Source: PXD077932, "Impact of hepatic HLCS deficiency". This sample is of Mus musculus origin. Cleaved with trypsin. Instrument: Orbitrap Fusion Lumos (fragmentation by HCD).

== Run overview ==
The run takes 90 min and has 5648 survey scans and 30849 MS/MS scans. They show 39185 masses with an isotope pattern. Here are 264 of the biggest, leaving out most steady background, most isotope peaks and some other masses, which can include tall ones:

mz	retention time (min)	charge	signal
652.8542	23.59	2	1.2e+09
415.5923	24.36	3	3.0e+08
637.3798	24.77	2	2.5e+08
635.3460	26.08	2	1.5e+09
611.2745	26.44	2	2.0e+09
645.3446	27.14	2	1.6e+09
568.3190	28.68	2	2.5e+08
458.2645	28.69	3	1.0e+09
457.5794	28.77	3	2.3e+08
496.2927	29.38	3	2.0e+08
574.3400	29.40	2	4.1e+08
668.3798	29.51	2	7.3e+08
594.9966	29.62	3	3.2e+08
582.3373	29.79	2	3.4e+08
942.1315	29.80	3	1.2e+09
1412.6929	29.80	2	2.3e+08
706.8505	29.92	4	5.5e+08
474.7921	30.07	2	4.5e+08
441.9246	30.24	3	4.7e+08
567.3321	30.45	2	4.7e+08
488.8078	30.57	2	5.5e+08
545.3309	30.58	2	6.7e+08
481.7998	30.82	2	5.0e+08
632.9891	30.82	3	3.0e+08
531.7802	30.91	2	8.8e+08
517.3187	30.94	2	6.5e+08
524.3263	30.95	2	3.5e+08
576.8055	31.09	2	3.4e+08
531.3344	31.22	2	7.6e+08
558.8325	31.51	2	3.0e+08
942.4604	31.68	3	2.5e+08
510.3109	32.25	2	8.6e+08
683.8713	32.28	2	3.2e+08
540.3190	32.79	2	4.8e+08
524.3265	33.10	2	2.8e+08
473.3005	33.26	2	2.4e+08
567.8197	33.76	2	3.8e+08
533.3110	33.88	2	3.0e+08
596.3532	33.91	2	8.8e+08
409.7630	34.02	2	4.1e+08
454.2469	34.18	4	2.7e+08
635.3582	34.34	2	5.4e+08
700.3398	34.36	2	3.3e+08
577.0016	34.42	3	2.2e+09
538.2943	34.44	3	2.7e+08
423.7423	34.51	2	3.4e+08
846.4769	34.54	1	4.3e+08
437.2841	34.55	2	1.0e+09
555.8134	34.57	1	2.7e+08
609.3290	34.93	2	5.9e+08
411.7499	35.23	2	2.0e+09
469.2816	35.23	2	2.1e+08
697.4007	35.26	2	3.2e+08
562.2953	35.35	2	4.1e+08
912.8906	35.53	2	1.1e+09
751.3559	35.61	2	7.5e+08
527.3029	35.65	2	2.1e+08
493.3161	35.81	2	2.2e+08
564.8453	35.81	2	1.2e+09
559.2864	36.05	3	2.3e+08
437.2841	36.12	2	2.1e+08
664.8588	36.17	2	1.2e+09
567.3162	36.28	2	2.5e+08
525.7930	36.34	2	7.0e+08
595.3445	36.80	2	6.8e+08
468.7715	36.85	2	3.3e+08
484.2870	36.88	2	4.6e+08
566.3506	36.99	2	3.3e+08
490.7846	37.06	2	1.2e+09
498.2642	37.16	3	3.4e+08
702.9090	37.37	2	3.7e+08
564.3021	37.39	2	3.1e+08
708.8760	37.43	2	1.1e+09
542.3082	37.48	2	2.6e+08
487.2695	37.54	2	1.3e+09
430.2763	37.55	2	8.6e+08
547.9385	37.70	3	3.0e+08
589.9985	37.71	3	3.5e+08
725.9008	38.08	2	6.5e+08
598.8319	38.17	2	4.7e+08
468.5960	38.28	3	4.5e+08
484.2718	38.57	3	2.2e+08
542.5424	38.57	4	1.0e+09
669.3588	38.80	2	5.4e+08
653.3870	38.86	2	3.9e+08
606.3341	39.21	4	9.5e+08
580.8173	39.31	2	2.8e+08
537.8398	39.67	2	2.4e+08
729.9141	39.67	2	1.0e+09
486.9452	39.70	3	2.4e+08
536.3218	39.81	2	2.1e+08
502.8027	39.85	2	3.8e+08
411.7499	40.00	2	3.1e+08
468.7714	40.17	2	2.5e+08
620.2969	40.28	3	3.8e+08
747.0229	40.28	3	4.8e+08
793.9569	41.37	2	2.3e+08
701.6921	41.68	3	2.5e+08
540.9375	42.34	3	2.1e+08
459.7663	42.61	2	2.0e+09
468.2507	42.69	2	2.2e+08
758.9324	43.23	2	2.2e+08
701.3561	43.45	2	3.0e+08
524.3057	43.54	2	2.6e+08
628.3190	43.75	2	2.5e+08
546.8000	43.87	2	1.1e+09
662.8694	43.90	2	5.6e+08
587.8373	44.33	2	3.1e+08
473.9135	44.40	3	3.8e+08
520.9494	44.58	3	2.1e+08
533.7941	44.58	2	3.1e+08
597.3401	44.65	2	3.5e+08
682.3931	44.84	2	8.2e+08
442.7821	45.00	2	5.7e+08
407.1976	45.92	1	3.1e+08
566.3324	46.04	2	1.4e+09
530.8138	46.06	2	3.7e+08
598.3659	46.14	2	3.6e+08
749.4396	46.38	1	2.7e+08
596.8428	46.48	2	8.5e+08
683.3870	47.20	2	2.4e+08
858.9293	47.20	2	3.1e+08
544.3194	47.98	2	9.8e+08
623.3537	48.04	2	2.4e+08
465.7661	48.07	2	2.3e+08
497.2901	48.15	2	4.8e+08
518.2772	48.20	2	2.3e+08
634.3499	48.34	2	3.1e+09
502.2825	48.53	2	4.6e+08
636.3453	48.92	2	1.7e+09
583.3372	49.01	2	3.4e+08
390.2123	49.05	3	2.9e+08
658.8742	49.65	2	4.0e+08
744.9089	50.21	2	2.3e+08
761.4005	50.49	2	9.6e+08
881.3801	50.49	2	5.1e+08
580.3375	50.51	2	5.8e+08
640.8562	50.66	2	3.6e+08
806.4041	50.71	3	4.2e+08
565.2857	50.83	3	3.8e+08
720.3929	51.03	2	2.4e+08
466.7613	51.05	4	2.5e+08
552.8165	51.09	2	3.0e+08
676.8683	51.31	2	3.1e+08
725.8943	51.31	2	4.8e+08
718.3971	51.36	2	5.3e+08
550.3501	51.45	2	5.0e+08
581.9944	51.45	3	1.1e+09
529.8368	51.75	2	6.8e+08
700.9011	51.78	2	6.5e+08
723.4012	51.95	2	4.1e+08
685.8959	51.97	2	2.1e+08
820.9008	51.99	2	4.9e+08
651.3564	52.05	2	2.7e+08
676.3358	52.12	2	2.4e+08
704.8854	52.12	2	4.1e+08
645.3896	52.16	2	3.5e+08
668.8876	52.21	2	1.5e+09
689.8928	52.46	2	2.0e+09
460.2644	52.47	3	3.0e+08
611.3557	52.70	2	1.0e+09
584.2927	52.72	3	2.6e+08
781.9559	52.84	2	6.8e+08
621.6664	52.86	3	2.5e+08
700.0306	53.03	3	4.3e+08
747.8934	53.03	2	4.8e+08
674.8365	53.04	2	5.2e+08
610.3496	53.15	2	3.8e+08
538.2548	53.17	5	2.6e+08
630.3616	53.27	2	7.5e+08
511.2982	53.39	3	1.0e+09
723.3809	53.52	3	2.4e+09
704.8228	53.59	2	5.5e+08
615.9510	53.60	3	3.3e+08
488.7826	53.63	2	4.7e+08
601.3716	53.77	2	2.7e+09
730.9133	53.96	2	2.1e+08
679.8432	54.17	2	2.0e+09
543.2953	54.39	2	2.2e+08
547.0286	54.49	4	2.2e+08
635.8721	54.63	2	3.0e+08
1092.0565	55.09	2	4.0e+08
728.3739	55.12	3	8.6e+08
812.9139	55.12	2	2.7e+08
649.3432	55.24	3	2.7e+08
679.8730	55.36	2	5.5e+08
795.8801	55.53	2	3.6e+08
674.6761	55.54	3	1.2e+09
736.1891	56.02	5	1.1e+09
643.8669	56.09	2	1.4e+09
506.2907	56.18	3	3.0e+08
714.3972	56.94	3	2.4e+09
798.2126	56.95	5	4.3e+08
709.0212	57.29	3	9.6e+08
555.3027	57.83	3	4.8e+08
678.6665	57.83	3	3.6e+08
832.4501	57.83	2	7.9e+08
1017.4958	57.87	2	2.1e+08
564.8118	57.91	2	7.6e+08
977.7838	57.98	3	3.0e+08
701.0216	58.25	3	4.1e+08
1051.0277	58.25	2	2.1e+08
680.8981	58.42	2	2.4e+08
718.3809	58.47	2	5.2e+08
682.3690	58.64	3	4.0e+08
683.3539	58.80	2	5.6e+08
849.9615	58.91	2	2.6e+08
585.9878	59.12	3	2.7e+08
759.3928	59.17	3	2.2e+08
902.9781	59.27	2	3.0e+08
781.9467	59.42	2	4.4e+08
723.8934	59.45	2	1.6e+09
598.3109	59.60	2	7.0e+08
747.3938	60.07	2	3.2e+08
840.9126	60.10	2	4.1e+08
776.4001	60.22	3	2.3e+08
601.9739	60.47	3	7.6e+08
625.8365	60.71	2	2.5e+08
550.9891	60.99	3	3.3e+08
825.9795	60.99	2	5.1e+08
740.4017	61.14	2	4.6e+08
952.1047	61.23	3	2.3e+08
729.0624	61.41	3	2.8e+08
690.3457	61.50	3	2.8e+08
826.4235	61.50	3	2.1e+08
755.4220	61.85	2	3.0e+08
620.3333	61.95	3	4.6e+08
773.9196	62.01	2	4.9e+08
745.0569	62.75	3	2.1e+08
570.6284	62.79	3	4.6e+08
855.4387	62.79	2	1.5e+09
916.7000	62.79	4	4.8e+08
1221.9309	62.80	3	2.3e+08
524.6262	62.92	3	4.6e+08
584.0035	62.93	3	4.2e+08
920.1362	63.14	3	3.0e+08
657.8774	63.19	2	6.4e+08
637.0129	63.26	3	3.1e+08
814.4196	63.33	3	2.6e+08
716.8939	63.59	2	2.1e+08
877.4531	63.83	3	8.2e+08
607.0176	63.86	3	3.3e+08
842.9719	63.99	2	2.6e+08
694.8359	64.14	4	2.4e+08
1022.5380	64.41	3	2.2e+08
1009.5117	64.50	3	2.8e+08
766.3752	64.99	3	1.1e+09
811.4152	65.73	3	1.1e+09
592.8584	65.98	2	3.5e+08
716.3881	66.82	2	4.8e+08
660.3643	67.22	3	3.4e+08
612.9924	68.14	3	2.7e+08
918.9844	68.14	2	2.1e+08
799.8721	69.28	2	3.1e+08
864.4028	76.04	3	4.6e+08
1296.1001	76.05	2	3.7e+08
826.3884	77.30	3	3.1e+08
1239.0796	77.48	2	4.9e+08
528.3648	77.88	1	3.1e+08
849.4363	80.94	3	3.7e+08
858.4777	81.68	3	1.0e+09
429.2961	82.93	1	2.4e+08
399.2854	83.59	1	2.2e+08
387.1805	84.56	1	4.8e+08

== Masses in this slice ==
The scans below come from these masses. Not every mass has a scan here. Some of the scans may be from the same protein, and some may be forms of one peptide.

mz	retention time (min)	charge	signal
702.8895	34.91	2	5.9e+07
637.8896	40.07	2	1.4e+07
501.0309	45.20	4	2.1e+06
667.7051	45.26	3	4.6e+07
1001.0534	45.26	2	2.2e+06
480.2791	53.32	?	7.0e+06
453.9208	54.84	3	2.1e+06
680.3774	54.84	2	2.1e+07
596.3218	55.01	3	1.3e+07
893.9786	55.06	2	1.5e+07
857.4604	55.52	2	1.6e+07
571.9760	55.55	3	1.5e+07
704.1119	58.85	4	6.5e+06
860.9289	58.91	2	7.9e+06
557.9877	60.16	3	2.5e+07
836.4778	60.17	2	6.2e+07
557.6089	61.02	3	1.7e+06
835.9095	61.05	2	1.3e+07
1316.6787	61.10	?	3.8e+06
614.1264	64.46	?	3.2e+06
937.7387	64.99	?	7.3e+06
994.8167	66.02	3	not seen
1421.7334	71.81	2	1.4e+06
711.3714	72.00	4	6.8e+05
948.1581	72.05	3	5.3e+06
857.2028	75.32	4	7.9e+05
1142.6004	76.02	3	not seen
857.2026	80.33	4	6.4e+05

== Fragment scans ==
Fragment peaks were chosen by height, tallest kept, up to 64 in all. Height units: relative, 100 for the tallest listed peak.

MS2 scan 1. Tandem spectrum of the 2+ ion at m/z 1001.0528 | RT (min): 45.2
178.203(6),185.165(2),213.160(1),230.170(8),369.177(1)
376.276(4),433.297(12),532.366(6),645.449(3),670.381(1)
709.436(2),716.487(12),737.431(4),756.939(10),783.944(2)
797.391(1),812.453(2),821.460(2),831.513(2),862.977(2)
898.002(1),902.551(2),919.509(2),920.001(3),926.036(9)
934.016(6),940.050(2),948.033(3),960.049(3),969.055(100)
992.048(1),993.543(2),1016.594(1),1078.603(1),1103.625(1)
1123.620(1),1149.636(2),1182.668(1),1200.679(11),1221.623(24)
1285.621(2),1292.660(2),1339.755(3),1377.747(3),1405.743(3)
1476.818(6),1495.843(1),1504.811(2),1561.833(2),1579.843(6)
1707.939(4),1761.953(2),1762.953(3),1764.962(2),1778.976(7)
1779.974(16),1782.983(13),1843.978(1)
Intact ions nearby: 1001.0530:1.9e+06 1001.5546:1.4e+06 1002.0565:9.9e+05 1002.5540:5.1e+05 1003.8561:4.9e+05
Putative peptide: VLM(+15.99)EGVRPSNADALVGK(+229.16)
Estimated probability: 0.99
Protein: Complement C3 (C3, P01027)
Peak assignments:
- a2, 185.17
- b2, 213.16
- tag ion, 230.17
- y1, 376.28
- y2, 433.30
- y3, 532.37
- y4, 645.45
- y11-NH3++, 670.38
- y5, 716.49
- b7-CH4SO, 737.43
- y13++, 756.94
- y14-H2O++, 812.45
- y14++, 821.46
- y6, 831.51
- y7, 902.55
- p-CH4SO++, 969.06
- p-H2O++, 992.05
- y8, 1016.59
- y9, 1103.63
- y10-H2O, 1182.67
- y10, 1200.68
- b12-CH4SO, 1221.62
- b12, 1285.62
- b13-CH4SO, 1292.66
- y11-NH3, 1339.76
- b14-CH4SO, 1405.74
- y13-NH3, 1495.84
- b15-CH4SO, 1504.81
- b16-CH4SO, 1561.83

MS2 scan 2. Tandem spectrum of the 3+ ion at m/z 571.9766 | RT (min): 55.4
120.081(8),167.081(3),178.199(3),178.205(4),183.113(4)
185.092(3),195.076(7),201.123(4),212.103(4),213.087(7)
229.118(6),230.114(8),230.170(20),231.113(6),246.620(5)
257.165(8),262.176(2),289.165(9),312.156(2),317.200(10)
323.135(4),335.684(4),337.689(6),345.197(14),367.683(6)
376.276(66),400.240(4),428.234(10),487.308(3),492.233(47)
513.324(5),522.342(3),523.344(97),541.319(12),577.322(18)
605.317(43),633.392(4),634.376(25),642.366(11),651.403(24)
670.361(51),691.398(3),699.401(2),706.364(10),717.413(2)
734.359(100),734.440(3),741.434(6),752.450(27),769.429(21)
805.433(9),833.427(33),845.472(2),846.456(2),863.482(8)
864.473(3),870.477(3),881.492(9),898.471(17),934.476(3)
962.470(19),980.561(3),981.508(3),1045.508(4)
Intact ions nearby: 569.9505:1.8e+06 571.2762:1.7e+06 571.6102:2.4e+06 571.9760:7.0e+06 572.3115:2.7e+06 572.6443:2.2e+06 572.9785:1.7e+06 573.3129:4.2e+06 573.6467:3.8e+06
Putative peptide: (+229.16)-DM(+15.99)IEVETQFK(+229.16)
Estimated probability: 0.99
Protein: Endoplasmic reticulum aminopeptidase 1 (Erap1, Q9EQH2)
Peak assignments:
- immonium F, 120.08
- EV-CO internal, 201.12
- TQ-H2O internal, 212.10
- EV internal, 229.12
- TQ internal, 230.11
- tag ion, 230.17
- y2++, 262.18
- a1, 317.20
- b1, 345.20
- y1, 376.28
- b2-CH4SO, 428.23
- b2, 492.23
- y2, 523.34
- b3-CH4SO, 541.32
- a3, 577.32
- b3, 605.32
- y3-H2O, 633.39
- y3-NH3, 634.38
- y3, 651.40
- b4-CH4SO, 670.36
- a4, 706.36
- b4, 734.36
- y4-H2O, 734.44
- y4, 752.45
- b5-CH4SO, 769.43
- a5, 805.43
- b5, 833.43
- y5-H2O, 863.48
- y5-NH3, 864.47
- y5, 881.49
- b6-CH4SO, 898.47
- a6, 934.48
- b6, 962.47
- y6, 980.56
- b7-H2O, 1045.51

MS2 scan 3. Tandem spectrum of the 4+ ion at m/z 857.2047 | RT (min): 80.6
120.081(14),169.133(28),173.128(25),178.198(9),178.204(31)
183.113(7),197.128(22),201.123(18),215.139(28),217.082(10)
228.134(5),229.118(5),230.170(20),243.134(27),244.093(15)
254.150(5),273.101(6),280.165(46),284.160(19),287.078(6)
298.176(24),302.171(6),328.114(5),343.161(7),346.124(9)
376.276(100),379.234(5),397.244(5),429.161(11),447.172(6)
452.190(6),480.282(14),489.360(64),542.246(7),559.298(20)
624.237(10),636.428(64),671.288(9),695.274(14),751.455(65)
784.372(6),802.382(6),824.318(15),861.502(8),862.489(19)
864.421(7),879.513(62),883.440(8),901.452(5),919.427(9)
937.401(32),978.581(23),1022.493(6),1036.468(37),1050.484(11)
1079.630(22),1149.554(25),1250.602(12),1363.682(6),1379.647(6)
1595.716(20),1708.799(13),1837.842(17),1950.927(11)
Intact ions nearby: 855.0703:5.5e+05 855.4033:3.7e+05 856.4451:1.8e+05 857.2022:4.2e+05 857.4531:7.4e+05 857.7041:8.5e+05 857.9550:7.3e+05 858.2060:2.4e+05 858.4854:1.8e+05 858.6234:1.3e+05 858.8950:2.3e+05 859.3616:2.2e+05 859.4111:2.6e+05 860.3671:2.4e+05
Putative peptide: LESEETIVLEAHDAQGDIPVTVTVQDFLK(+229.16)
Estimated probability: 0.90
Protein: Complement C3 (C3, P01027)
Peak assignments:
- immonium F, 120.08
- PV-CO internal, 169.13
- VT-CO internal, 173.13
- VT-H2O internal, 183.11
- PV internal, 197.13
- VT internal, 201.12
- a2, 215.14
- ES internal, 217.08
- VQ internal, 228.13
- DI internal, 229.12
- tag ion, 230.17
- b2, 243.13
- QD internal, 244.09
- PVT-H2O internal, 280.17
- PVT internal, 298.18
- a3, 302.17
- ESE-H2O internal, 328.11
- VQD internal, 343.16
- ESE internal, 346.12
- y1, 376.28
- PVTV internal, 397.24
- SEET internal, 447.17
- HDAQ internal, 452.19
- y2, 489.36
- y3, 636.43
- b6-H2O, 671.29
- y4, 751.46
- b7-H2O, 784.37
- b7, 802.38
- y5-H2O, 861.50
- y5-NH3, 862.49
- y5, 879.51
- b8-H2O, 883.44
- b8, 901.45
- b17++, 919.43
- y6, 978.58
- y7, 1079.63
- b17, 1837.84
- b18, 1950.93

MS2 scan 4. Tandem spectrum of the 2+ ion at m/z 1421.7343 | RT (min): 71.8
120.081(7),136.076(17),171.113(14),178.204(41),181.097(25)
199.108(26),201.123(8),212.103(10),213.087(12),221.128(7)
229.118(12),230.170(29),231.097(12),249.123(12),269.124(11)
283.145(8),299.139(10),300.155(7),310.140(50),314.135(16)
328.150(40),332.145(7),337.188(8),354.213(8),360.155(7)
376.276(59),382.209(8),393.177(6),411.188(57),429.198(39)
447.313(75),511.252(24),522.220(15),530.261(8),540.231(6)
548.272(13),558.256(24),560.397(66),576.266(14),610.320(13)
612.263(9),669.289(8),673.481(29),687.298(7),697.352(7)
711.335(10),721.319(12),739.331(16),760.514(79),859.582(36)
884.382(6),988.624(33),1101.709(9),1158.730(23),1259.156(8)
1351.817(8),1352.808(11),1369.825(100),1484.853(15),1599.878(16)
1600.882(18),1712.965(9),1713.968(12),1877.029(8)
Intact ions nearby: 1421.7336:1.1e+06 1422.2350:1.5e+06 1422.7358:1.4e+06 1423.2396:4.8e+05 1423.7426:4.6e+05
Putative peptide: VEPTETFYYIDDPNGLEVSIIAK(+229.16)
Estimated probability: 0.99
Protein: Complement C3 (C3, P01027)
Peak assignments:
- immonium F, 120.08
- immonium Y, 136.08
- GL internal, 171.11
- PT-H2O internal, 181.10
- PT internal, 199.11
- a2, 201.12
- PN internal, 212.10
- DP internal, 213.09
- TF-CO internal, 221.13
- b2, 229.12
- tag ion, 230.17
- TE internal, 231.10
- TF internal, 249.12
- PNG internal, 269.12
- GLE internal, 300.16
- EPT-H2O internal, 310.14
- TET-H2O internal, 314.14
- EPT internal, 328.15
- TET internal, 332.15
- y1, 376.28
- PNGL internal, 382.21
- PTET internal, 429.20
- y2, 447.31
- PNGLE internal, 511.25
- y3, 560.40
- PTETF internal, 576.27
- PNGLEV internal, 610.32
- y4, 673.48
- PTETFY internal, 739.33
- y5, 760.51
- y6, 859.58
- y7, 988.62
- y8, 1101.71
- y9, 1158.73
- y20++, 1259.16
- y11-H2O, 1351.82
- y11-NH3, 1352.81
- y11, 1369.83
- y12, 1484.85
- y13, 1599.88
- y13 M+1, 1600.88
- y14, 1712.97
- y14 M+1, 1713.97

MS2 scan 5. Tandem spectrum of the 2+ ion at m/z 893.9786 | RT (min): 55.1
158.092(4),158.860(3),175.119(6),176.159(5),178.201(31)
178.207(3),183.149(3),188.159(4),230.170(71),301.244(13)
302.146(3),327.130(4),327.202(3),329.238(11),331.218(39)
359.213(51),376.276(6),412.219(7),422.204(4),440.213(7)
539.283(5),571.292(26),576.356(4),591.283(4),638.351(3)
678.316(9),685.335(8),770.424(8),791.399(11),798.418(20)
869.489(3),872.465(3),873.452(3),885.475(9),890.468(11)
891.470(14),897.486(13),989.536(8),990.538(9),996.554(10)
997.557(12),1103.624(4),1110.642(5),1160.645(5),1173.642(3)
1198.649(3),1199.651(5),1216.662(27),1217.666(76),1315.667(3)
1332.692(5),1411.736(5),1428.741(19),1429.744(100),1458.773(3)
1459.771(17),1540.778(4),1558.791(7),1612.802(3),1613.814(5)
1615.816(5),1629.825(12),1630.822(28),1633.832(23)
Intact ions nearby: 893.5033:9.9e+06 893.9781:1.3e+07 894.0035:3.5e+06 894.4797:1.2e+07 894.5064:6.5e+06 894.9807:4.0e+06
Putative peptide: (+229.16)-EPDGGLVVLSGGGTSGR
Estimated probability: 0.99
Protein: Glucokinase regulatory protein (Gckr, Q91X44)
Peak assignments:
- y1-NH3, 158.09
- y1, 175.12
- tag ion, 230.17
- y3-NH3, 302.15
- PDGG internal, 327.13
- GGLV internal, 327.20
- a1, 331.22
- b1, 359.21
- PDGGL internal, 440.21
- PDGGLV internal, 539.28
- b3, 571.29
- y7, 591.28
- y8, 678.32
- b5, 685.34
- a6, 770.42
- y9, 791.40
- b6, 798.42
- a7, 869.49
- y10-H2O, 872.47
- y10, 890.47
- b7, 897.49
- y11, 989.54
- y11 M+1, 990.54
- b8, 996.55
- b8 M+1, 997.56
- y14-H2O, 1198.65
- y14, 1216.66
- y16, 1428.74

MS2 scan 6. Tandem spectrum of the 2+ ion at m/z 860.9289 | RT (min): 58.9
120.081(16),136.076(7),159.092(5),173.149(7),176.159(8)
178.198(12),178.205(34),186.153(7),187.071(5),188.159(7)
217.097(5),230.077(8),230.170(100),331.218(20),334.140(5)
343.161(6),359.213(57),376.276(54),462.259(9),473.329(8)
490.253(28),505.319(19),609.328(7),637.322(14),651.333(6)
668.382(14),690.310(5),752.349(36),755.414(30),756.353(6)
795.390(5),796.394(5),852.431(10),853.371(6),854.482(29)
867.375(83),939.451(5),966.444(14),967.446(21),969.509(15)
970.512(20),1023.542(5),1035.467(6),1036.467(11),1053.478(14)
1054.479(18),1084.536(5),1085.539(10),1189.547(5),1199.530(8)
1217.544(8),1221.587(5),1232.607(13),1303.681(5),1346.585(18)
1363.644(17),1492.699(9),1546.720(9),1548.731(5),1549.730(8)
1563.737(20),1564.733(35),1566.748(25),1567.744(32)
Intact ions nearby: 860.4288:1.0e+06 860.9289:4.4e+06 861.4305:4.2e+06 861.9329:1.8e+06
Putative peptide: (+229.16)-EMFDDVSYEK(+229.16)
Estimated probability: 0.99
Protein: Endoplasmic reticulum aminopeptidase 1 (Erap1, Q9EQH2)
Peak assignments:
- immonium F, 120.08
- immonium Y, 136.08
- tag ion, 230.17
- a1, 331.22
- b1, 359.21
- y1, 376.28
- a2, 462.26
- b2, 490.25
- y2, 505.32
- a3, 609.33
- b3, 637.32
- y3, 668.38
- b4, 752.35
- y4, 755.41
- y5, 854.48
- b5, 867.38
- b6, 966.44
- y6, 969.51
- b7-H2O, 1035.47
- b7, 1053.48
- b7 M+1, 1054.48
- y7, 1084.54

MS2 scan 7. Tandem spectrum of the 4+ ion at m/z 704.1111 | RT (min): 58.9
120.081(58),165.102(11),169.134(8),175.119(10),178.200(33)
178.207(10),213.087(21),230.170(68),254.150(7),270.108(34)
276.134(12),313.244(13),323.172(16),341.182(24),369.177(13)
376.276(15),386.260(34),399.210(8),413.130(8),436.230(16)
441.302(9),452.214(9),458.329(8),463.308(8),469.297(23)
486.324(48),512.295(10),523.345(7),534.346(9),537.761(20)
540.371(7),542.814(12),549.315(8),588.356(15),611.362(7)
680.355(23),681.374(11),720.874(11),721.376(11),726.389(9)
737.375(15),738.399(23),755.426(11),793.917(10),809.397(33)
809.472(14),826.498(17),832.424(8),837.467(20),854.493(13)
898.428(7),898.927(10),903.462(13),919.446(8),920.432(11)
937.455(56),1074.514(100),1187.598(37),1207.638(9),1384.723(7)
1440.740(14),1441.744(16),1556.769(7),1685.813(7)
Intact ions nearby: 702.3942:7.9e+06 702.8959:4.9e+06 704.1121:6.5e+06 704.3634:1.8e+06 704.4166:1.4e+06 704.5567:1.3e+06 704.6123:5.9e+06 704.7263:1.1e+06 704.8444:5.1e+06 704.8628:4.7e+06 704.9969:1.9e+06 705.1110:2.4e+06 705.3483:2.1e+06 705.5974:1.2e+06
Putative peptide: QK(+229.16)PDGVFQEDGPVIHQEMIGGFR
Estimated probability: 0.99
Protein: Complement C3 (C3, P01027)
Peak assignments:
- immonium F, 120.08
- y1, 175.12
- PD internal, 213.09
- tag ion, 230.17
- GPV internal, 254.15
- PDG internal, 270.11
- FQ internal, 276.13
- PDGV internal, 369.18
- y4, 436.23
- a2, 458.33
- b2-NH3, 469.30
- b2, 486.32
- y9++, 537.76
- y5, 549.32
- y6, 680.36
- b4-NH3, 681.37
- y13++, 720.87
- y13++ M+1, 721.38
- b5-NH3, 738.40
- b5, 755.43
- y7, 809.40
- a6, 826.50
- b6-NH3, 837.47
- b6, 854.49
- y16-NH3++, 898.43
- y16-NH3++ M+1, 898.93
- y8-H2O, 919.45
- y8-NH3, 920.43
- y8, 937.46
- y9, 1074.51
- y10, 1187.60
- y13, 1440.74
- y13 M+1, 1441.74

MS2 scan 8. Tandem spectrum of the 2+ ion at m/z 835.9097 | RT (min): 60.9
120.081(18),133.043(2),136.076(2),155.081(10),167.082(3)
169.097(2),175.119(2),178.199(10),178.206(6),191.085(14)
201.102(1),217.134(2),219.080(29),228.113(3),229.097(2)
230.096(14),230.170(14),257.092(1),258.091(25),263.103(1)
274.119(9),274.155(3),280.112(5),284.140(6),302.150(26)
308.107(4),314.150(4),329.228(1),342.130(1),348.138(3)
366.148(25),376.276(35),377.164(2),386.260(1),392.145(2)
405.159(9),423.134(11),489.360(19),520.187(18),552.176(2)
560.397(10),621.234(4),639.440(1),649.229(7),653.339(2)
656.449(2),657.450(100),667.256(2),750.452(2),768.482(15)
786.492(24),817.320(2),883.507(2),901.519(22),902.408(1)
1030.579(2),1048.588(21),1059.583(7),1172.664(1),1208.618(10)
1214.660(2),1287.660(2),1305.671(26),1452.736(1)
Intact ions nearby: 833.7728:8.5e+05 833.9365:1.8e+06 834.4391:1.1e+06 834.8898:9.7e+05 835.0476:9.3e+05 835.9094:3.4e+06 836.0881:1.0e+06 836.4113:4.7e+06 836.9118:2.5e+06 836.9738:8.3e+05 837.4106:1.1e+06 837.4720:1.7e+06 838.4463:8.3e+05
Putative peptide: M(+15.99)AFPC(+57.02)FDEPALK(+229.16)
Estimated probability: 0.99
Protein: Endoplasmic reticulum aminopeptidase 1 (Erap1, Q9EQH2)
Peak assignments:
- immonium F, 120.08
- immonium C(cam), 133.04
- b2-CH4SO, 155.08
- PA internal, 169.10
- a2, 191.09
- b2, 219.08
- PC(+57.02)-CO internal, 230.10
- tag ion, 230.17
- PC(+57.02) internal, 258.09
- FD internal, 263.10
- C(+57.02)F-CO internal, 280.11
- b3-CH4SO, 302.15
- C(+57.02)F internal, 308.11
- DEP internal, 342.13
- b3-H2O, 348.14
- b3, 366.15
- y1, 376.28
- FDE internal, 392.15
- FPC(+57.02) internal, 405.16
- C(+57.02)FD internal, 423.13
- y2, 489.36
- PC(+57.02)FD internal, 520.19
- C(+57.02)FDE internal, 552.18
- y3, 560.40
- y4-H2O, 639.44
- PC(+57.02)FDE internal, 649.23
- y9++, 653.34
- y4, 657.45
- y5-H2O, 768.48
- y5, 786.49
- y6-H2O, 883.51
- y6, 901.52
- y7-H2O, 1030.58
- y7, 1048.59
- y8, 1208.62
- y9-H2O, 1287.66
- y9, 1305.67
- y10, 1452.74

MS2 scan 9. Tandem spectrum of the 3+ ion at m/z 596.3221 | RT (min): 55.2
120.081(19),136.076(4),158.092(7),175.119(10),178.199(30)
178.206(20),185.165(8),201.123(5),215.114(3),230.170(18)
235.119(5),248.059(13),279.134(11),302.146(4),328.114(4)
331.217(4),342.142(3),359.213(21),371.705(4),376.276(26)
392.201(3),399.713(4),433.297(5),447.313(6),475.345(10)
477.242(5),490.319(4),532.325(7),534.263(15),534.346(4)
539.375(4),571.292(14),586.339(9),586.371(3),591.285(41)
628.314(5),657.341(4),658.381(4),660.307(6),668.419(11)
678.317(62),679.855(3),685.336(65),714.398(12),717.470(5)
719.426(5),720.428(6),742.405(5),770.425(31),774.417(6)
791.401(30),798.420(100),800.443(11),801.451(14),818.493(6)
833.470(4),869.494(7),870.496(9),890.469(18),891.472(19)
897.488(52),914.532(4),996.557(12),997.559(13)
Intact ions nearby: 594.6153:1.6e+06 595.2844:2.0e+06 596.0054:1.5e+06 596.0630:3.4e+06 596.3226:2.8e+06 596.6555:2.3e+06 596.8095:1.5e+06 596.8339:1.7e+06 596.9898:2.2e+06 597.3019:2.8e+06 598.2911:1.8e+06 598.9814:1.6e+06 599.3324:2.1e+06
Same neutral mass as scan 5, at another charge and at about the same time. Shared peaks include scan 5's b6, b7, b8, y1, y7, y8, y9 and y10.
Putative peptide: (+229.16)-EPDGGLVVLSGGGTSGR
Estimated probability: 0.99
Protein: Glucokinase regulatory protein (Gckr, Q91X44)
Peak assignments:
- y1-NH3, 158.09
- y1, 175.12
- LS internal, 201.12
- y2-NH3, 215.11
- tag ion, 230.17
- y3-NH3, 302.15
- a1, 331.22
- b1, 359.21
- y5, 477.24
- y6, 534.26
- b3, 571.29
- y7, 591.29
- b4, 628.31
- y15-H2O++, 657.34
- y8-H2O, 660.31
- y8, 678.32
- b5, 685.34
- a6, 770.43
- y9, 791.40
- b6, 798.42
- a7, 869.49
- y10, 890.47
- y10 M+1, 891.47
- b7, 897.49
- b8, 996.56
- b8 M+1, 997.56

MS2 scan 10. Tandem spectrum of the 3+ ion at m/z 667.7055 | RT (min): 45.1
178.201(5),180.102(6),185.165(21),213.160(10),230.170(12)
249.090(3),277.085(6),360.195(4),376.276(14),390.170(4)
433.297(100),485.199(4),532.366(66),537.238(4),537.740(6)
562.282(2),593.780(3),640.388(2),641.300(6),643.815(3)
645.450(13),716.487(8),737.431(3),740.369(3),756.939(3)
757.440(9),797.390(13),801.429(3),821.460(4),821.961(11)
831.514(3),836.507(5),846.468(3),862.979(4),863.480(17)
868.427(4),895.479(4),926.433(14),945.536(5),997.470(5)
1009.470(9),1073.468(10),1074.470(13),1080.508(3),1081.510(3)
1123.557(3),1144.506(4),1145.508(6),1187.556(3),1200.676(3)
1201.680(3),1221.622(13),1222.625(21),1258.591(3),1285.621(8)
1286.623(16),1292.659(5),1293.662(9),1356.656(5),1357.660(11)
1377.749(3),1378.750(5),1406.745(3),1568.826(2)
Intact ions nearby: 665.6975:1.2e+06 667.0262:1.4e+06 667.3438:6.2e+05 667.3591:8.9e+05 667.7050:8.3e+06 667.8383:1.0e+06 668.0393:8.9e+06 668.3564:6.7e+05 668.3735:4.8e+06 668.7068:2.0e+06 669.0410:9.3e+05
Same neutral mass as scan 1, in a different charge state and at about the same time. Recurring here: scan 1's y2, y3, y4, y5, y6, y10, y13++ and y14++.
Putative peptide: VLM(+15.99)EGVRPSNADALVGK(+229.16)
Estimated probability: 0.99
Protein: Complement C3 (C3, P01027)
Peak assignments:
- a2, 185.17
- b2, 213.16
- tag ion, 230.17
- M(+15.99)E-CO internal, 249.09
- M(+15.99)E internal, 277.09
- b3, 360.20
- y1, 376.28
- LM(+15.99)E internal, 390.17
- y2, 433.30
- PSNAD internal, 485.20
- y3, 532.37
- y4, 645.45
- y5, 716.49
- b7-CH4SO, 737.43
- y13++, 756.94
- b7, 801.43
- y14++, 821.46
- y6, 831.51
- y10, 1200.68
- y10 M+1, 1201.68
- b12-CH4SO, 1221.62
- b12, 1285.62
- b13-CH4SO, 1292.66
- b13, 1356.66

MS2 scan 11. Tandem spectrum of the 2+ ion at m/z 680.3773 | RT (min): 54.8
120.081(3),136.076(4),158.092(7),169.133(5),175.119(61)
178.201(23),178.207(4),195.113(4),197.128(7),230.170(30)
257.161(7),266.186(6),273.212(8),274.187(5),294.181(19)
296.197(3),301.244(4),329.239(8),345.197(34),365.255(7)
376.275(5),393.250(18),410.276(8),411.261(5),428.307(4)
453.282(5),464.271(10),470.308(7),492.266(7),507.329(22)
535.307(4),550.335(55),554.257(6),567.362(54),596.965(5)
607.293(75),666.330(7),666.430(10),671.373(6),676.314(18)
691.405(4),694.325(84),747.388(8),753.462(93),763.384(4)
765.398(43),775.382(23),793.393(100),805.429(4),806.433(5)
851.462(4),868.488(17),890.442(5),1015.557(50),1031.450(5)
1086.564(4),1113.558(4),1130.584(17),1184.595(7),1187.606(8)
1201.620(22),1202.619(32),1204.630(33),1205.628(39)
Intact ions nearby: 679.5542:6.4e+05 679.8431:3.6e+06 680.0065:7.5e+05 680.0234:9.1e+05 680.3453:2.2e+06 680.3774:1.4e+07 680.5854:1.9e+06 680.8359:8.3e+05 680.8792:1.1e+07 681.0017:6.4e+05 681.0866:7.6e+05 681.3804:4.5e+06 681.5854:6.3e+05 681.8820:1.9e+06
Putative peptide: (+229.16)-DFDSVPPVVR
Estimated probability: 0.99
Protein: Complement C3 (C3, P01027)
Peak assignments:
- immonium F, 120.08
- y1-NH3, 158.09
- VP-CO internal, 169.13
- y1, 175.12
- PP internal, 195.11
- VP internal, 197.13
- tag ion, 230.17
- y2-NH3, 257.16
- y2, 274.19
- VPP internal, 294.18
- PVV internal, 296.20
- b1, 345.20
- VPPV internal, 393.25
- y4-NH3, 453.28
- a2, 464.27
- y4, 470.31
- b2, 492.27
- y5-NH3, 550.34
- y5, 567.36
- b3, 607.29
- a4, 666.33
- y6, 666.43
- p-H2O++, 671.37
- b4-H2O, 676.31
- b4, 694.33
- y7, 753.46
- a5, 765.40
- b5-H2O, 775.38
- b5, 793.39
- y8-NH3, 851.46
- y8, 868.49
- b6, 890.44
- y9, 1015.56
- b8, 1086.56

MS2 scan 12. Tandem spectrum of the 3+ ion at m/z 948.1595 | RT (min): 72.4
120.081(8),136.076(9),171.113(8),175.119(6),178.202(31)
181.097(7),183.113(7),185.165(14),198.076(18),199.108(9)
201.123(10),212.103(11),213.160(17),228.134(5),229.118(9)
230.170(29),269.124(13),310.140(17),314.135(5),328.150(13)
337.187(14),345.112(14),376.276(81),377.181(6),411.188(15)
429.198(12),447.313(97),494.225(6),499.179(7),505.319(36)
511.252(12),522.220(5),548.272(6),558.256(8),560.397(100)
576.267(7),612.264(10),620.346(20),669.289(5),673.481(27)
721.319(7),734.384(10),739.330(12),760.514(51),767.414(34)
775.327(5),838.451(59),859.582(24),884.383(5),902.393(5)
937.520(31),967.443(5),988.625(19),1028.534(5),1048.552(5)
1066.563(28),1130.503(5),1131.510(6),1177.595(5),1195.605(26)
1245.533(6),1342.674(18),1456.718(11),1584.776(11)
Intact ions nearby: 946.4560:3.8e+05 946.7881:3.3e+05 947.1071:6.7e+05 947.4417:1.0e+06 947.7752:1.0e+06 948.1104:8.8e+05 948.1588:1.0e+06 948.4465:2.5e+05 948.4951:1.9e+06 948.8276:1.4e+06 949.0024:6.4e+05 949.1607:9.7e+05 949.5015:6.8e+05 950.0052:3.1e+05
The same neutral mass as scan 4, in a different charge state. Recurring here: that scan's b2, y1, y2, y3, y4, y5, y6 and y7.
Putative peptide: VEPTETFYYIDDPNGLEVSIIAK(+229.16)
Estimated probability: 0.90
Protein: Complement C3 (C3, P01027)
Peak assignments:
- immonium F, 120.08
- immonium Y, 136.08
- a2, 201.12
- b2, 229.12
- tag ion, 230.17
- PNG internal, 269.12
- EPT-H2O internal, 310.14
- EPT internal, 328.15
- y1, 376.28
- PTET internal, 429.20
- y2, 447.31
- PNGLE internal, 511.25
- y3, 560.40
- PTETF internal, 576.27
- y4, 673.48
- PTETFY internal, 739.33
- y5, 760.51
- y6, 859.58
- b8, 967.44
- y7, 988.63
- b9, 1130.50
- b9 M+1, 1131.51

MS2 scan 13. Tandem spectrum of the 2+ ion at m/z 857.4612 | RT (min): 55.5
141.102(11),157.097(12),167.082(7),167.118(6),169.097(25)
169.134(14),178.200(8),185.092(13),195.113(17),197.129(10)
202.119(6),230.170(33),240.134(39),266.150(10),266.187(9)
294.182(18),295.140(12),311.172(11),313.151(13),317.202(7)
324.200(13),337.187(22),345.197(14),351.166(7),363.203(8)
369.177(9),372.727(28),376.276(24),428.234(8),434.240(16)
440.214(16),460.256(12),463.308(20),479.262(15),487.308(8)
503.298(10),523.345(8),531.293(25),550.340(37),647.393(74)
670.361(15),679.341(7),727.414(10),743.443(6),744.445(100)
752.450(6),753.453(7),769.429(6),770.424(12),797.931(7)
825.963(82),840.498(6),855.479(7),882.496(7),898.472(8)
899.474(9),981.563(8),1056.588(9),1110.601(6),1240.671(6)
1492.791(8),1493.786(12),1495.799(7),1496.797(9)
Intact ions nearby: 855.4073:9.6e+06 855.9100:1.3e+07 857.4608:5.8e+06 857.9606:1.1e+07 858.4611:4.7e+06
The same neutral mass as scan 2, in a different charge state and at about the same time. Shared peaks include that scan's b1, y1, y2 and y4.
Putative peptide: (+229.16)-DM(+15.99)IEVETQFK(+229.16)
Estimated probability: 0.90
Protein: Endoplasmic reticulum aminopeptidase 1 (Erap1, Q9EQH2)
Peak assignments:
- tag ion, 230.17
- a1, 317.20
- b1, 345.20
- y1, 376.28
- b2-CH4SO, 428.23
- y2, 523.35
- b4-CH4SO, 670.36
- y4, 752.45
- b5-CH4SO, 769.43
- b6-CH4SO, 898.47

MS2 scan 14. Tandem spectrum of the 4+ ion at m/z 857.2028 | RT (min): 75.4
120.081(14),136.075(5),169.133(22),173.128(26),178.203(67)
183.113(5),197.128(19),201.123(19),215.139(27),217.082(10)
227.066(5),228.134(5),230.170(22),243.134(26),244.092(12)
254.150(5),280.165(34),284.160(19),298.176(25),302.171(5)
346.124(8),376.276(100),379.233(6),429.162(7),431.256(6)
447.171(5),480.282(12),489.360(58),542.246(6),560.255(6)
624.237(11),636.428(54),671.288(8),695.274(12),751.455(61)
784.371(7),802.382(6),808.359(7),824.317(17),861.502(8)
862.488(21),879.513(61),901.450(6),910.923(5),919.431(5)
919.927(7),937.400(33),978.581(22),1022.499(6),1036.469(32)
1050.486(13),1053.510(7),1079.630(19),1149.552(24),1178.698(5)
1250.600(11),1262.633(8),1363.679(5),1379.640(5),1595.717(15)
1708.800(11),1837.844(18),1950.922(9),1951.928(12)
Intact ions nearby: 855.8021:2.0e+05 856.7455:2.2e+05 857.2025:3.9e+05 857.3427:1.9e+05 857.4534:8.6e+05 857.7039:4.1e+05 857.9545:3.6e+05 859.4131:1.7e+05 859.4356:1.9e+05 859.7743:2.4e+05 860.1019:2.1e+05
The same precursor as scan 3, but 5 min earlier. Shared peaks include scan 3's b18, y1, y2, y3, y4, y5, y6 and y7.
Putative peptide: LESEETIVLEAHDAQGDIPVTVTVQDFLK(+229.16)
Estimated probability: 0.90
Protein: Complement C3 (C3, P01027)
Peak assignments:
- immonium F, 120.08
- PV-CO internal, 169.13
- VT-CO internal, 173.13
- VT-H2O internal, 183.11
- PV internal, 197.13
- VT internal, 201.12
- a2, 215.14
- ES internal, 217.08
- VQ internal, 228.13
- tag ion, 230.17
- b2, 243.13
- QD internal, 244.09
- PVT-H2O internal, 280.17
- PVT internal, 298.18
- a3, 302.17
- ESE internal, 346.12
- y1, 376.28
- y5-H2O++, 431.26
- SEET internal, 447.17
- y2, 489.36
- y3, 636.43
- b6-H2O, 671.29
- y4, 751.46
- b7-H2O, 784.37
- b7, 802.38
- y5-H2O, 861.50
- y5-NH3, 862.49
- y5, 879.51
- b8, 901.45
- b17++, 919.43
- b17++ M+1, 919.93
- y6, 978.58
- y7, 1079.63
- y8, 1178.70
- b17, 1837.84
- b18, 1950.92
- b18 M+1, 1951.93

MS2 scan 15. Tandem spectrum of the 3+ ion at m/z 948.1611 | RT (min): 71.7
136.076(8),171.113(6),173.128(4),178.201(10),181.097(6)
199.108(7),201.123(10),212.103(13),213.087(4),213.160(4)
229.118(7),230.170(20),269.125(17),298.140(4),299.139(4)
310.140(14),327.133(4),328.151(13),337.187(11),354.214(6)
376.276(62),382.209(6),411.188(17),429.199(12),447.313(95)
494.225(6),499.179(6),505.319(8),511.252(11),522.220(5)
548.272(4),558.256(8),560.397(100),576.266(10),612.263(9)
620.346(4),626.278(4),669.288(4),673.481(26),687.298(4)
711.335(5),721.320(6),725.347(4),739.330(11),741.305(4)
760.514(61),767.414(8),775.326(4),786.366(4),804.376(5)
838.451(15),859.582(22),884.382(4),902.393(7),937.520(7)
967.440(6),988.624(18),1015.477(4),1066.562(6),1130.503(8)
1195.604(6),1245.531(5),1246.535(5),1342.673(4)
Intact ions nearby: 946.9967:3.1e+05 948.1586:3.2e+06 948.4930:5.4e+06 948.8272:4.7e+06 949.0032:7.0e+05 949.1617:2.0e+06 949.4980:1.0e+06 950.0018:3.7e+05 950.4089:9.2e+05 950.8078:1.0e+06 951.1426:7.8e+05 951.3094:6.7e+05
The same precursor as scan 12. Recurring here: that scan's b9, y1, y2, y3, y4, y5, y6 and y7.
Putative peptide: VEPTETFYYIDDPNGLEVSIIAK(+229.16)
Estimated probability: 0.99
Protein: Complement C3 (C3, P01027)
Peak assignments:
- immonium Y, 136.08
- GL internal, 171.11
- PT-H2O internal, 181.10
- PT internal, 199.11
- a2, 201.12
- PN internal, 212.10
- DP internal, 213.09
- b2, 229.12
- tag ion, 230.17
- PNG internal, 269.13
- YY-CO internal, 299.14
- EPT-H2O internal, 310.14
- YY internal, 327.13
- EPT internal, 328.15
- y1, 376.28
- PNGL internal, 382.21
- PTET internal, 429.20
- y2, 447.31
- PNGLE internal, 511.25
- y3, 560.40
- PTETF internal, 576.27
- y4, 673.48
- PTETFY internal, 739.33
- y5, 760.51
- b7-H2O, 786.37
- b7, 804.38
- y6, 859.58
- b8, 967.44
- y7, 988.62
- b9, 1130.50

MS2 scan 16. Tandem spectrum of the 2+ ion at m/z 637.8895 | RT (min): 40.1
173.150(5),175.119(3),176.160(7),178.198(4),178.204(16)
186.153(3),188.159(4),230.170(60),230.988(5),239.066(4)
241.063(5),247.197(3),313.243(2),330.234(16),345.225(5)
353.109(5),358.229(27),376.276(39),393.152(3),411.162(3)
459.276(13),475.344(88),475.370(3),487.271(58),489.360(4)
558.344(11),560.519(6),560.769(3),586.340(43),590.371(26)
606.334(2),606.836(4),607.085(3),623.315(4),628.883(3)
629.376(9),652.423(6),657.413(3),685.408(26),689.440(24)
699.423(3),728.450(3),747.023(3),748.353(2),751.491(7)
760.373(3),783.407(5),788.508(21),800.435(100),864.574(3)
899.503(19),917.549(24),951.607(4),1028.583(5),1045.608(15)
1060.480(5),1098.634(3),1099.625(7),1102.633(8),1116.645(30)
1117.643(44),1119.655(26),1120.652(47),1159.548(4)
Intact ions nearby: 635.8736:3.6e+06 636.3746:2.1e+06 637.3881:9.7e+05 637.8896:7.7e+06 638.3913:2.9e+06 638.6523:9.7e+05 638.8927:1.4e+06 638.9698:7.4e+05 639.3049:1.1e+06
Putative peptide: (+229.16)-QEVVDVK(+229.16)
Estimated probability: 0.99
Protein: Endoplasmic reticulum aminopeptidase 1 (Erap1, Q9EQH2)
Peak assignments:
- tag ion, 230.17
- a1, 330.23
- y4++, 345.23
- b1, 358.23
- y1, 376.28
- y6++, 459.28
- y2, 475.34
- b2, 487.27
- a3, 558.34
- b3, 586.34
- y3, 590.37
- p-H2O++, 628.88
- p-NH3++, 629.38
- a4, 657.41
- b4, 685.41
- y4, 689.44
- b5-NH3, 783.41
- y5, 788.51
- b5, 800.44
- b6, 899.50
- y6, 917.55

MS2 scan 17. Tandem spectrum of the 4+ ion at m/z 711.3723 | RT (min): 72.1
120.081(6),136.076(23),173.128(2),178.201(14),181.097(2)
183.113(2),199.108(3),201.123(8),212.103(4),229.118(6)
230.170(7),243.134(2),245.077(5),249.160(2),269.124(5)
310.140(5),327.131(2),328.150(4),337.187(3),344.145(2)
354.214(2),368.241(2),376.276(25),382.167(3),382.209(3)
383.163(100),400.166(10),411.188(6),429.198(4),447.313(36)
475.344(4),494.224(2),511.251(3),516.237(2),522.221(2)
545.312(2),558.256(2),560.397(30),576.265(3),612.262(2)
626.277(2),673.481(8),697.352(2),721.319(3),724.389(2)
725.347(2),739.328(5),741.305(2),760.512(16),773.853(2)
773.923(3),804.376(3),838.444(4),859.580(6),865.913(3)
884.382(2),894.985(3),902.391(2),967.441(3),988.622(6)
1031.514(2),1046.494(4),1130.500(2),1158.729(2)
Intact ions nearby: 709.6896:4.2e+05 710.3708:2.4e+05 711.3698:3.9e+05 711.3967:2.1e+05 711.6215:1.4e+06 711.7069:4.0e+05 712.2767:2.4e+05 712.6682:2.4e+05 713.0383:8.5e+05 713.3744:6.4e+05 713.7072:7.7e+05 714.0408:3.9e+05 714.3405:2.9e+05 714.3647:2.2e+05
The same neutral mass as scan 15, in a different charge state and at about the same time. The peaks in common include scan 15's b9, y1, y2, y3, y4, y5, y6 and y7.
Putative peptide: VEPTETFYYIDDPNGLEVSIIAK(+229.16)
Estimated probability: 0.99
Protein: Complement C3 (C3, P01027)
Peak assignments:
- immonium F, 120.08
- immonium Y, 136.08
- PT-H2O internal, 181.10
- PT internal, 199.11
- a2, 201.12
- PN internal, 212.10
- b2, 229.12
- tag ion, 230.17
- LE internal, 243.13
- PNG internal, 269.12
- EPT-H2O internal, 310.14
- YY internal, 327.13
- EPT internal, 328.15
- IDD internal, 344.15
- y1, 376.28
- PNGL internal, 382.21
- PTET internal, 429.20
- y2, 447.31
- PNGLE internal, 511.25
- y3, 560.40
- PTETF internal, 576.27
- y4, 673.48
- PTETFY internal, 739.33
- y5, 760.51
- b7, 804.38
- y6, 859.58
- b8, 967.44
- y7, 988.62
- b9, 1130.50
- y9, 1158.73

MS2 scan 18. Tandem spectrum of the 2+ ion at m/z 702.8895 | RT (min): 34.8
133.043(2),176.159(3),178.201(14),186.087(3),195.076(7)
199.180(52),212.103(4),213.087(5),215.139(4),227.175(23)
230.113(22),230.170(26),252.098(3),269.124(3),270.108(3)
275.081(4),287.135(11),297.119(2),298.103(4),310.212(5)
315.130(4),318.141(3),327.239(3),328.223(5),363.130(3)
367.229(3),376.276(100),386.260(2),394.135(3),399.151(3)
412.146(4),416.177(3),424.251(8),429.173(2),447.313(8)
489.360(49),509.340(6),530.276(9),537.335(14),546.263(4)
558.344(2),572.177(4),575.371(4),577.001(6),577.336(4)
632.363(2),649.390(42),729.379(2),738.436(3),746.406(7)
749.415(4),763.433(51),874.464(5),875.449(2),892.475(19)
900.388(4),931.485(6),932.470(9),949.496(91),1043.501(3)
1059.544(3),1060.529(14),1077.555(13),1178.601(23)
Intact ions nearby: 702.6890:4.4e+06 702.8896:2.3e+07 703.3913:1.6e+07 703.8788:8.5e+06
Putative peptide: LITQGENC(+57.02)IK(+229.16)
Estimated probability: 0.99
Protein: Complement C3 (C3, P01027)
Peak assignments:
- immonium C(cam), 133.04
- QG internal, 186.09
- a2, 199.18
- TQ-H2O internal, 212.10
- IT internal, 215.14
- b2, 227.18
- TQ internal, 230.11
- tag ion, 230.17
- TQG-H2O internal, 269.12
- NC(+57.02) internal, 275.08
- TQG internal, 287.14
- QGE-H2O internal, 297.12
- b3-H2O, 310.21
- QGE internal, 315.13
- b3, 328.22
- y1, 376.28
- TQGE internal, 416.18
- QGEN internal, 429.17
- y2, 489.36
- y7-H2O++, 530.28
- y3-NH3, 632.36
- y3, 649.39
- y4-NH3, 746.41
- y4, 763.43
- y5-H2O, 874.46
- y5-NH3, 875.45
- y5, 892.48
- y6-H2O, 931.49
- y6-NH3, 932.47
- y6, 949.50
- y7-H2O, 1059.54
- y7-NH3, 1060.53
- y7, 1077.56
- y8, 1178.60

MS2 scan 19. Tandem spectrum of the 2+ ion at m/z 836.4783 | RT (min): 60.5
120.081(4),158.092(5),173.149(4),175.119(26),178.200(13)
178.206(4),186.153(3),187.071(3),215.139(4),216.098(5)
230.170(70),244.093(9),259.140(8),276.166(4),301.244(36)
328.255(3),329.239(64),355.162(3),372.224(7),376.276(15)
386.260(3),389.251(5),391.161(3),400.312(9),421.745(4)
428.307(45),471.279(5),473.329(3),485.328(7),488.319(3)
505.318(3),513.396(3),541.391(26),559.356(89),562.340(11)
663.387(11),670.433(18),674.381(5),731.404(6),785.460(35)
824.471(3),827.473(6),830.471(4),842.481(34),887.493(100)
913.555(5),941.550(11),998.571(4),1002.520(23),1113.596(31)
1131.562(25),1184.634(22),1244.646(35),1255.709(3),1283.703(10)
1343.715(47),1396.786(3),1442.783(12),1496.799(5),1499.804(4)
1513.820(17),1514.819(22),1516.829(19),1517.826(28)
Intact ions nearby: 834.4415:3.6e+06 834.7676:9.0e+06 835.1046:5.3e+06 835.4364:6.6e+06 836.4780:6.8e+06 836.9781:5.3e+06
Putative peptide: (+229.16)-VVIEDGVGDAVLTR
Estimated probability: 0.99
Protein: Complement C3 (C3, P01027)
Peak assignments:
- y1-NH3, 158.09
- y1, 175.12
- DA internal, 187.07
- LT internal, 215.14
- tag ion, 230.17
- GDA internal, 244.09
- y2-NH3, 259.14
- y2, 276.17
- a1, 301.24
- b1, 329.24
- y3-NH3, 372.22
- y3, 389.25
- a2, 400.31
- b2, 428.31
- y4, 488.32
- a3, 513.40
- b3, 541.39
- y5, 559.36
- b4, 670.43
- y6, 674.38
- y7, 731.40
- b5, 785.46
- b6-H2O, 824.47
- p-H2O++, 827.47
- y8, 830.47
- b6, 842.48
- y9, 887.49
- a7, 913.56
- b7, 941.55
- b8, 998.57
- y10, 1002.52
- b9, 1113.60
- y11, 1131.56
- b10, 1184.63
- y12, 1244.65
- a11, 1255.71
- b11, 1283.70
- y13, 1343.72
- b12, 1396.79

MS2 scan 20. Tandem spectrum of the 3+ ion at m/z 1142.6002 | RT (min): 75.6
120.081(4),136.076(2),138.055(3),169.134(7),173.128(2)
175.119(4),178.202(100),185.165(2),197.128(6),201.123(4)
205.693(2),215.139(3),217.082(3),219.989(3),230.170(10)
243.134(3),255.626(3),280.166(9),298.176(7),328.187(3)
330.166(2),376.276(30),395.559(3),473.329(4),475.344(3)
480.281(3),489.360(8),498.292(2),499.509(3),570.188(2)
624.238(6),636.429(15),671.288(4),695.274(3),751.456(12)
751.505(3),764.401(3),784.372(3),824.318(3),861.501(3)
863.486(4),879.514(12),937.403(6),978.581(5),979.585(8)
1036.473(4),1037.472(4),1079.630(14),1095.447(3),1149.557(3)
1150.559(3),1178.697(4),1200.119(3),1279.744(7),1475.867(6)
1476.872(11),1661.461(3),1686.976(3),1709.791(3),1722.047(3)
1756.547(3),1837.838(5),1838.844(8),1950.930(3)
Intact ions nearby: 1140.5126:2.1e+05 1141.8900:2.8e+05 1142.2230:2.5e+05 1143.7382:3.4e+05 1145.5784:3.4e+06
Same neutral mass as scan 14, at another charge and at about the same time. The peaks in common include that scan's y1, y2, y3, y4, y5, y6, y7 and y8.
Putative peptide: LESEETIVLEAHDAQGDIPVTVTVQDFLK(+229.16)
Estimated probability: 0.90
Protein: Complement C3 (C3, P01027)
Peak assignments:
- immonium F, 120.08
- a2, 215.14
- tag ion, 230.17
- b2, 243.13
- PVT-H2O internal, 280.17
- PVT internal, 298.18
- b3, 330.17
- y1, 376.28
- y2, 489.36
- PVTVT internal, 498.29
- y3, 636.43
- b6-H2O, 671.29
- y4, 751.46
- b7-H2O, 784.37
- y5-H2O, 861.50
- y5, 879.51
- y6, 978.58
- y7, 1079.63
- y8, 1178.70
- y9, 1279.74
- y11, 1475.87
- b17, 1837.84
- b17 M+1, 1838.84
- b18, 1950.93

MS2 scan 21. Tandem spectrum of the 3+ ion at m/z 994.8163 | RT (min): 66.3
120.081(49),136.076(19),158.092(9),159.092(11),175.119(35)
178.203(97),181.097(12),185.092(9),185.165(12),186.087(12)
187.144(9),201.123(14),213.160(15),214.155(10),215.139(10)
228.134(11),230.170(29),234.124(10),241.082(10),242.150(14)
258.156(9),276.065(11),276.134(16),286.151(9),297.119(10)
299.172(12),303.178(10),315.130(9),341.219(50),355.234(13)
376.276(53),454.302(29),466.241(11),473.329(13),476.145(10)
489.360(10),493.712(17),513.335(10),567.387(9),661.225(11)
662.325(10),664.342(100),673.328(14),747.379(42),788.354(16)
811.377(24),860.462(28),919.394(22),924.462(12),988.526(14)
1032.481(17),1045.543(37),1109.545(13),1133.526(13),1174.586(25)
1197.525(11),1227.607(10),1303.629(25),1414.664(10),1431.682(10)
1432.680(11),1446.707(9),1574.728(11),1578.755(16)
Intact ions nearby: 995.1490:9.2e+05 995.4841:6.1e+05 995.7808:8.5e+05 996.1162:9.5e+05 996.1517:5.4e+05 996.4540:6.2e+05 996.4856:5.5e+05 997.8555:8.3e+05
Putative peptide: IVQLLGQC(+57.02)DAEIFQEEGQIM(+15.99)PTYQR
Estimated probability: 0.99
Protein: Glucokinase regulatory protein (Gckr, Q91X44)
Peak assignments:
- immonium F, 120.08
- immonium Y, 136.08
- y1-NH3, 158.09
- y1, 175.12
- a2, 185.17
- b2, 213.16
- y2-NH3, 286.15
- EGQ-H2O internal, 297.12
- LGQ internal, 299.17
- y2, 303.18
- EGQ internal, 315.13
- b3, 341.22
- QLL internal, 355.23
- b4, 454.30
- y3, 466.24
- C(+57.02)DAE internal, 476.15
- b5, 567.39
- y5, 664.34
- y6-CH4SO, 747.38
- y6, 811.38
- y7-CH4SO, 860.46
- y7, 924.46
- y8-CH4SO, 988.53
- y9-CH4SO, 1045.54
- y9, 1109.55
- y10-CH4SO, 1174.59
- b11, 1227.61
- y11-CH4SO, 1303.63
- y12-CH4SO, 1431.68
- y12-CH4SO M+1, 1432.68
- y13-CH4SO, 1578.76

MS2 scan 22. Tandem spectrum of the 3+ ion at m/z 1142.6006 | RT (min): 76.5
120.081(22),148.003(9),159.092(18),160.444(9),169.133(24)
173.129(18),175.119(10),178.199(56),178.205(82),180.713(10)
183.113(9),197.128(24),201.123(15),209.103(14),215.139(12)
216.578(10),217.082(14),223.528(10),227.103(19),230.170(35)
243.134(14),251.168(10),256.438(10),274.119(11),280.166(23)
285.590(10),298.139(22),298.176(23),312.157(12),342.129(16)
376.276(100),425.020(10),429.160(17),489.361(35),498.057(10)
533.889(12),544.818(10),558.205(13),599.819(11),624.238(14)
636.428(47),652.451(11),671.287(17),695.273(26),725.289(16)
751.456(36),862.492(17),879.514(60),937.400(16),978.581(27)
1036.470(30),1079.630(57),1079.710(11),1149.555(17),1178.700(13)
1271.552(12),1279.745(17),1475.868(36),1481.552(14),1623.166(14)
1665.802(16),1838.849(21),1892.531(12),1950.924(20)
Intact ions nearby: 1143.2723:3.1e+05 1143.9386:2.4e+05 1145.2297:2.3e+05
The same precursor as scan 20. Recurring here: scan 20's y3, y4, y5, y6, y7, y8, y9 and y11.
Putative peptide: LESEETIVLEAHDAQGDIPVTVTVQDFLK(+229.16)
Estimated probability: 0.90
Protein: Complement C3 (C3, P01027)
Peak assignments:
- immonium F, 120.08
- PV-CO internal, 169.13
- VT-CO internal, 173.13
- VT-H2O internal, 183.11
- PV internal, 197.13
- VT internal, 201.12
- AH internal, 209.10
- a2, 215.14
- ES internal, 217.08
- tag ion, 230.17
- b2, 243.13
- PVT-H2O internal, 280.17
- PVT internal, 298.18
- b3-H2O, 312.16
- y1, 376.28
- y2, 489.36
- y3, 636.43
- b6-H2O, 671.29
- y4, 751.46
- y5-NH3, 862.49
- y5, 879.51
- y6, 978.58
- y7, 1079.63
- y8, 1178.70
- y9, 1279.75
- y11, 1475.87
- b15, 1665.80
- b18, 1950.92

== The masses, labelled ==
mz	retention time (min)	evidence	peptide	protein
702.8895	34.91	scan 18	LITQGENC(+57.02)IK(+229.16)	C3
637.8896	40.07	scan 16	(+229.16)-QEVVDVK(+229.16)	Erap1
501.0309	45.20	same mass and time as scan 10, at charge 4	VLM(+15.99)EGVRPSNADALVGK(+229.16)	C3
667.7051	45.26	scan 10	VLM(+15.99)EGVRPSNADALVGK(+229.16)	C3
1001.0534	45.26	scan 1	VLM(+15.99)EGVRPSNADALVGK(+229.16)	C3
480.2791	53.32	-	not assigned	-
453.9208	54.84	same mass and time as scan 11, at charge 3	(+229.16)-DFDSVPPVVR	C3
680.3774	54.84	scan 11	(+229.16)-DFDSVPPVVR	C3
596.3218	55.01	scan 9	(+229.16)-EPDGGLVVLSGGGTSGR	Gckr
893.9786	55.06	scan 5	(+229.16)-EPDGGLVVLSGGGTSGR	Gckr
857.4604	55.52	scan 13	(+229.16)-DM(+15.99)IEVETQFK(+229.16)	Erap1
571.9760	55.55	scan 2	(+229.16)-DM(+15.99)IEVETQFK(+229.16)	Erap1
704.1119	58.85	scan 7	QK(+229.16)PDGVFQEDGPVIHQEMIGGFR	C3
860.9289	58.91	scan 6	(+229.16)-EMFDDVSYEK(+229.16)	Erap1
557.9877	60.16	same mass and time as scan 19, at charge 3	(+229.16)-VVIEDGVGDAVLTR	C3
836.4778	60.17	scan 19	(+229.16)-VVIEDGVGDAVLTR	C3
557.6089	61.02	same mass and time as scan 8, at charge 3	M(+15.99)AFPC(+57.02)FDEPALK(+229.16)	Erap1
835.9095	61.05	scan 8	M(+15.99)AFPC(+57.02)FDEPALK(+229.16)	Erap1
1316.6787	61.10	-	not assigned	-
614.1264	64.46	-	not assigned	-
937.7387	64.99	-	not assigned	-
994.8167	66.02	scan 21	IVQLLGQC(+57.02)DAEIFQEEGQIM(+15.99)PTYQR	Gckr
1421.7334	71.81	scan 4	VEPTETFYYIDDPNGLEVSIIAK(+229.16)	C3
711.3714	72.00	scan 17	VEPTETFYYIDDPNGLEVSIIAK(+229.16)	C3
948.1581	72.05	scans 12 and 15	VEPTETFYYIDDPNGLEVSIIAK(+229.16)	C3
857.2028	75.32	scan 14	LESEETIVLEAHDAQGDIPVTVTVQDFLK(+229.16)	C3
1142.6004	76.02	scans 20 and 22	LESEETIVLEAHDAQGDIPVTVTVQDFLK(+229.16)	C3
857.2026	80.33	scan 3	LESEETIVLEAHDAQGDIPVTVTVQDFLK(+229.16)	C3

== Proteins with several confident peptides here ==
- Scans 1, 3, 4, 7, 10, 11, 12, 14, 15, 17, 18, 19, 20 and 22: 7 peptides of Complement C3 (C3, P01027). These scans cover residues 38-66, 237-259, 292-305, 307-323, 713-722, 1112-1134 and 1245-1254 of its 1663 residues.
- Scans 2, 6, 8, 13 and 16: 4 peptides of Endoplasmic reticulum aminopeptidase 1 (Erap1, Q9EQH2). These scans cover residues 178-189, 420-429, 501-507 and 680-689 of its 930 residues.
- Scans 5, 9 and 21: 2 peptides of Glucokinase regulatory protein (Gckr, Q91X44). These scans cover residues 49-73 and 96-112 of its 623 residues.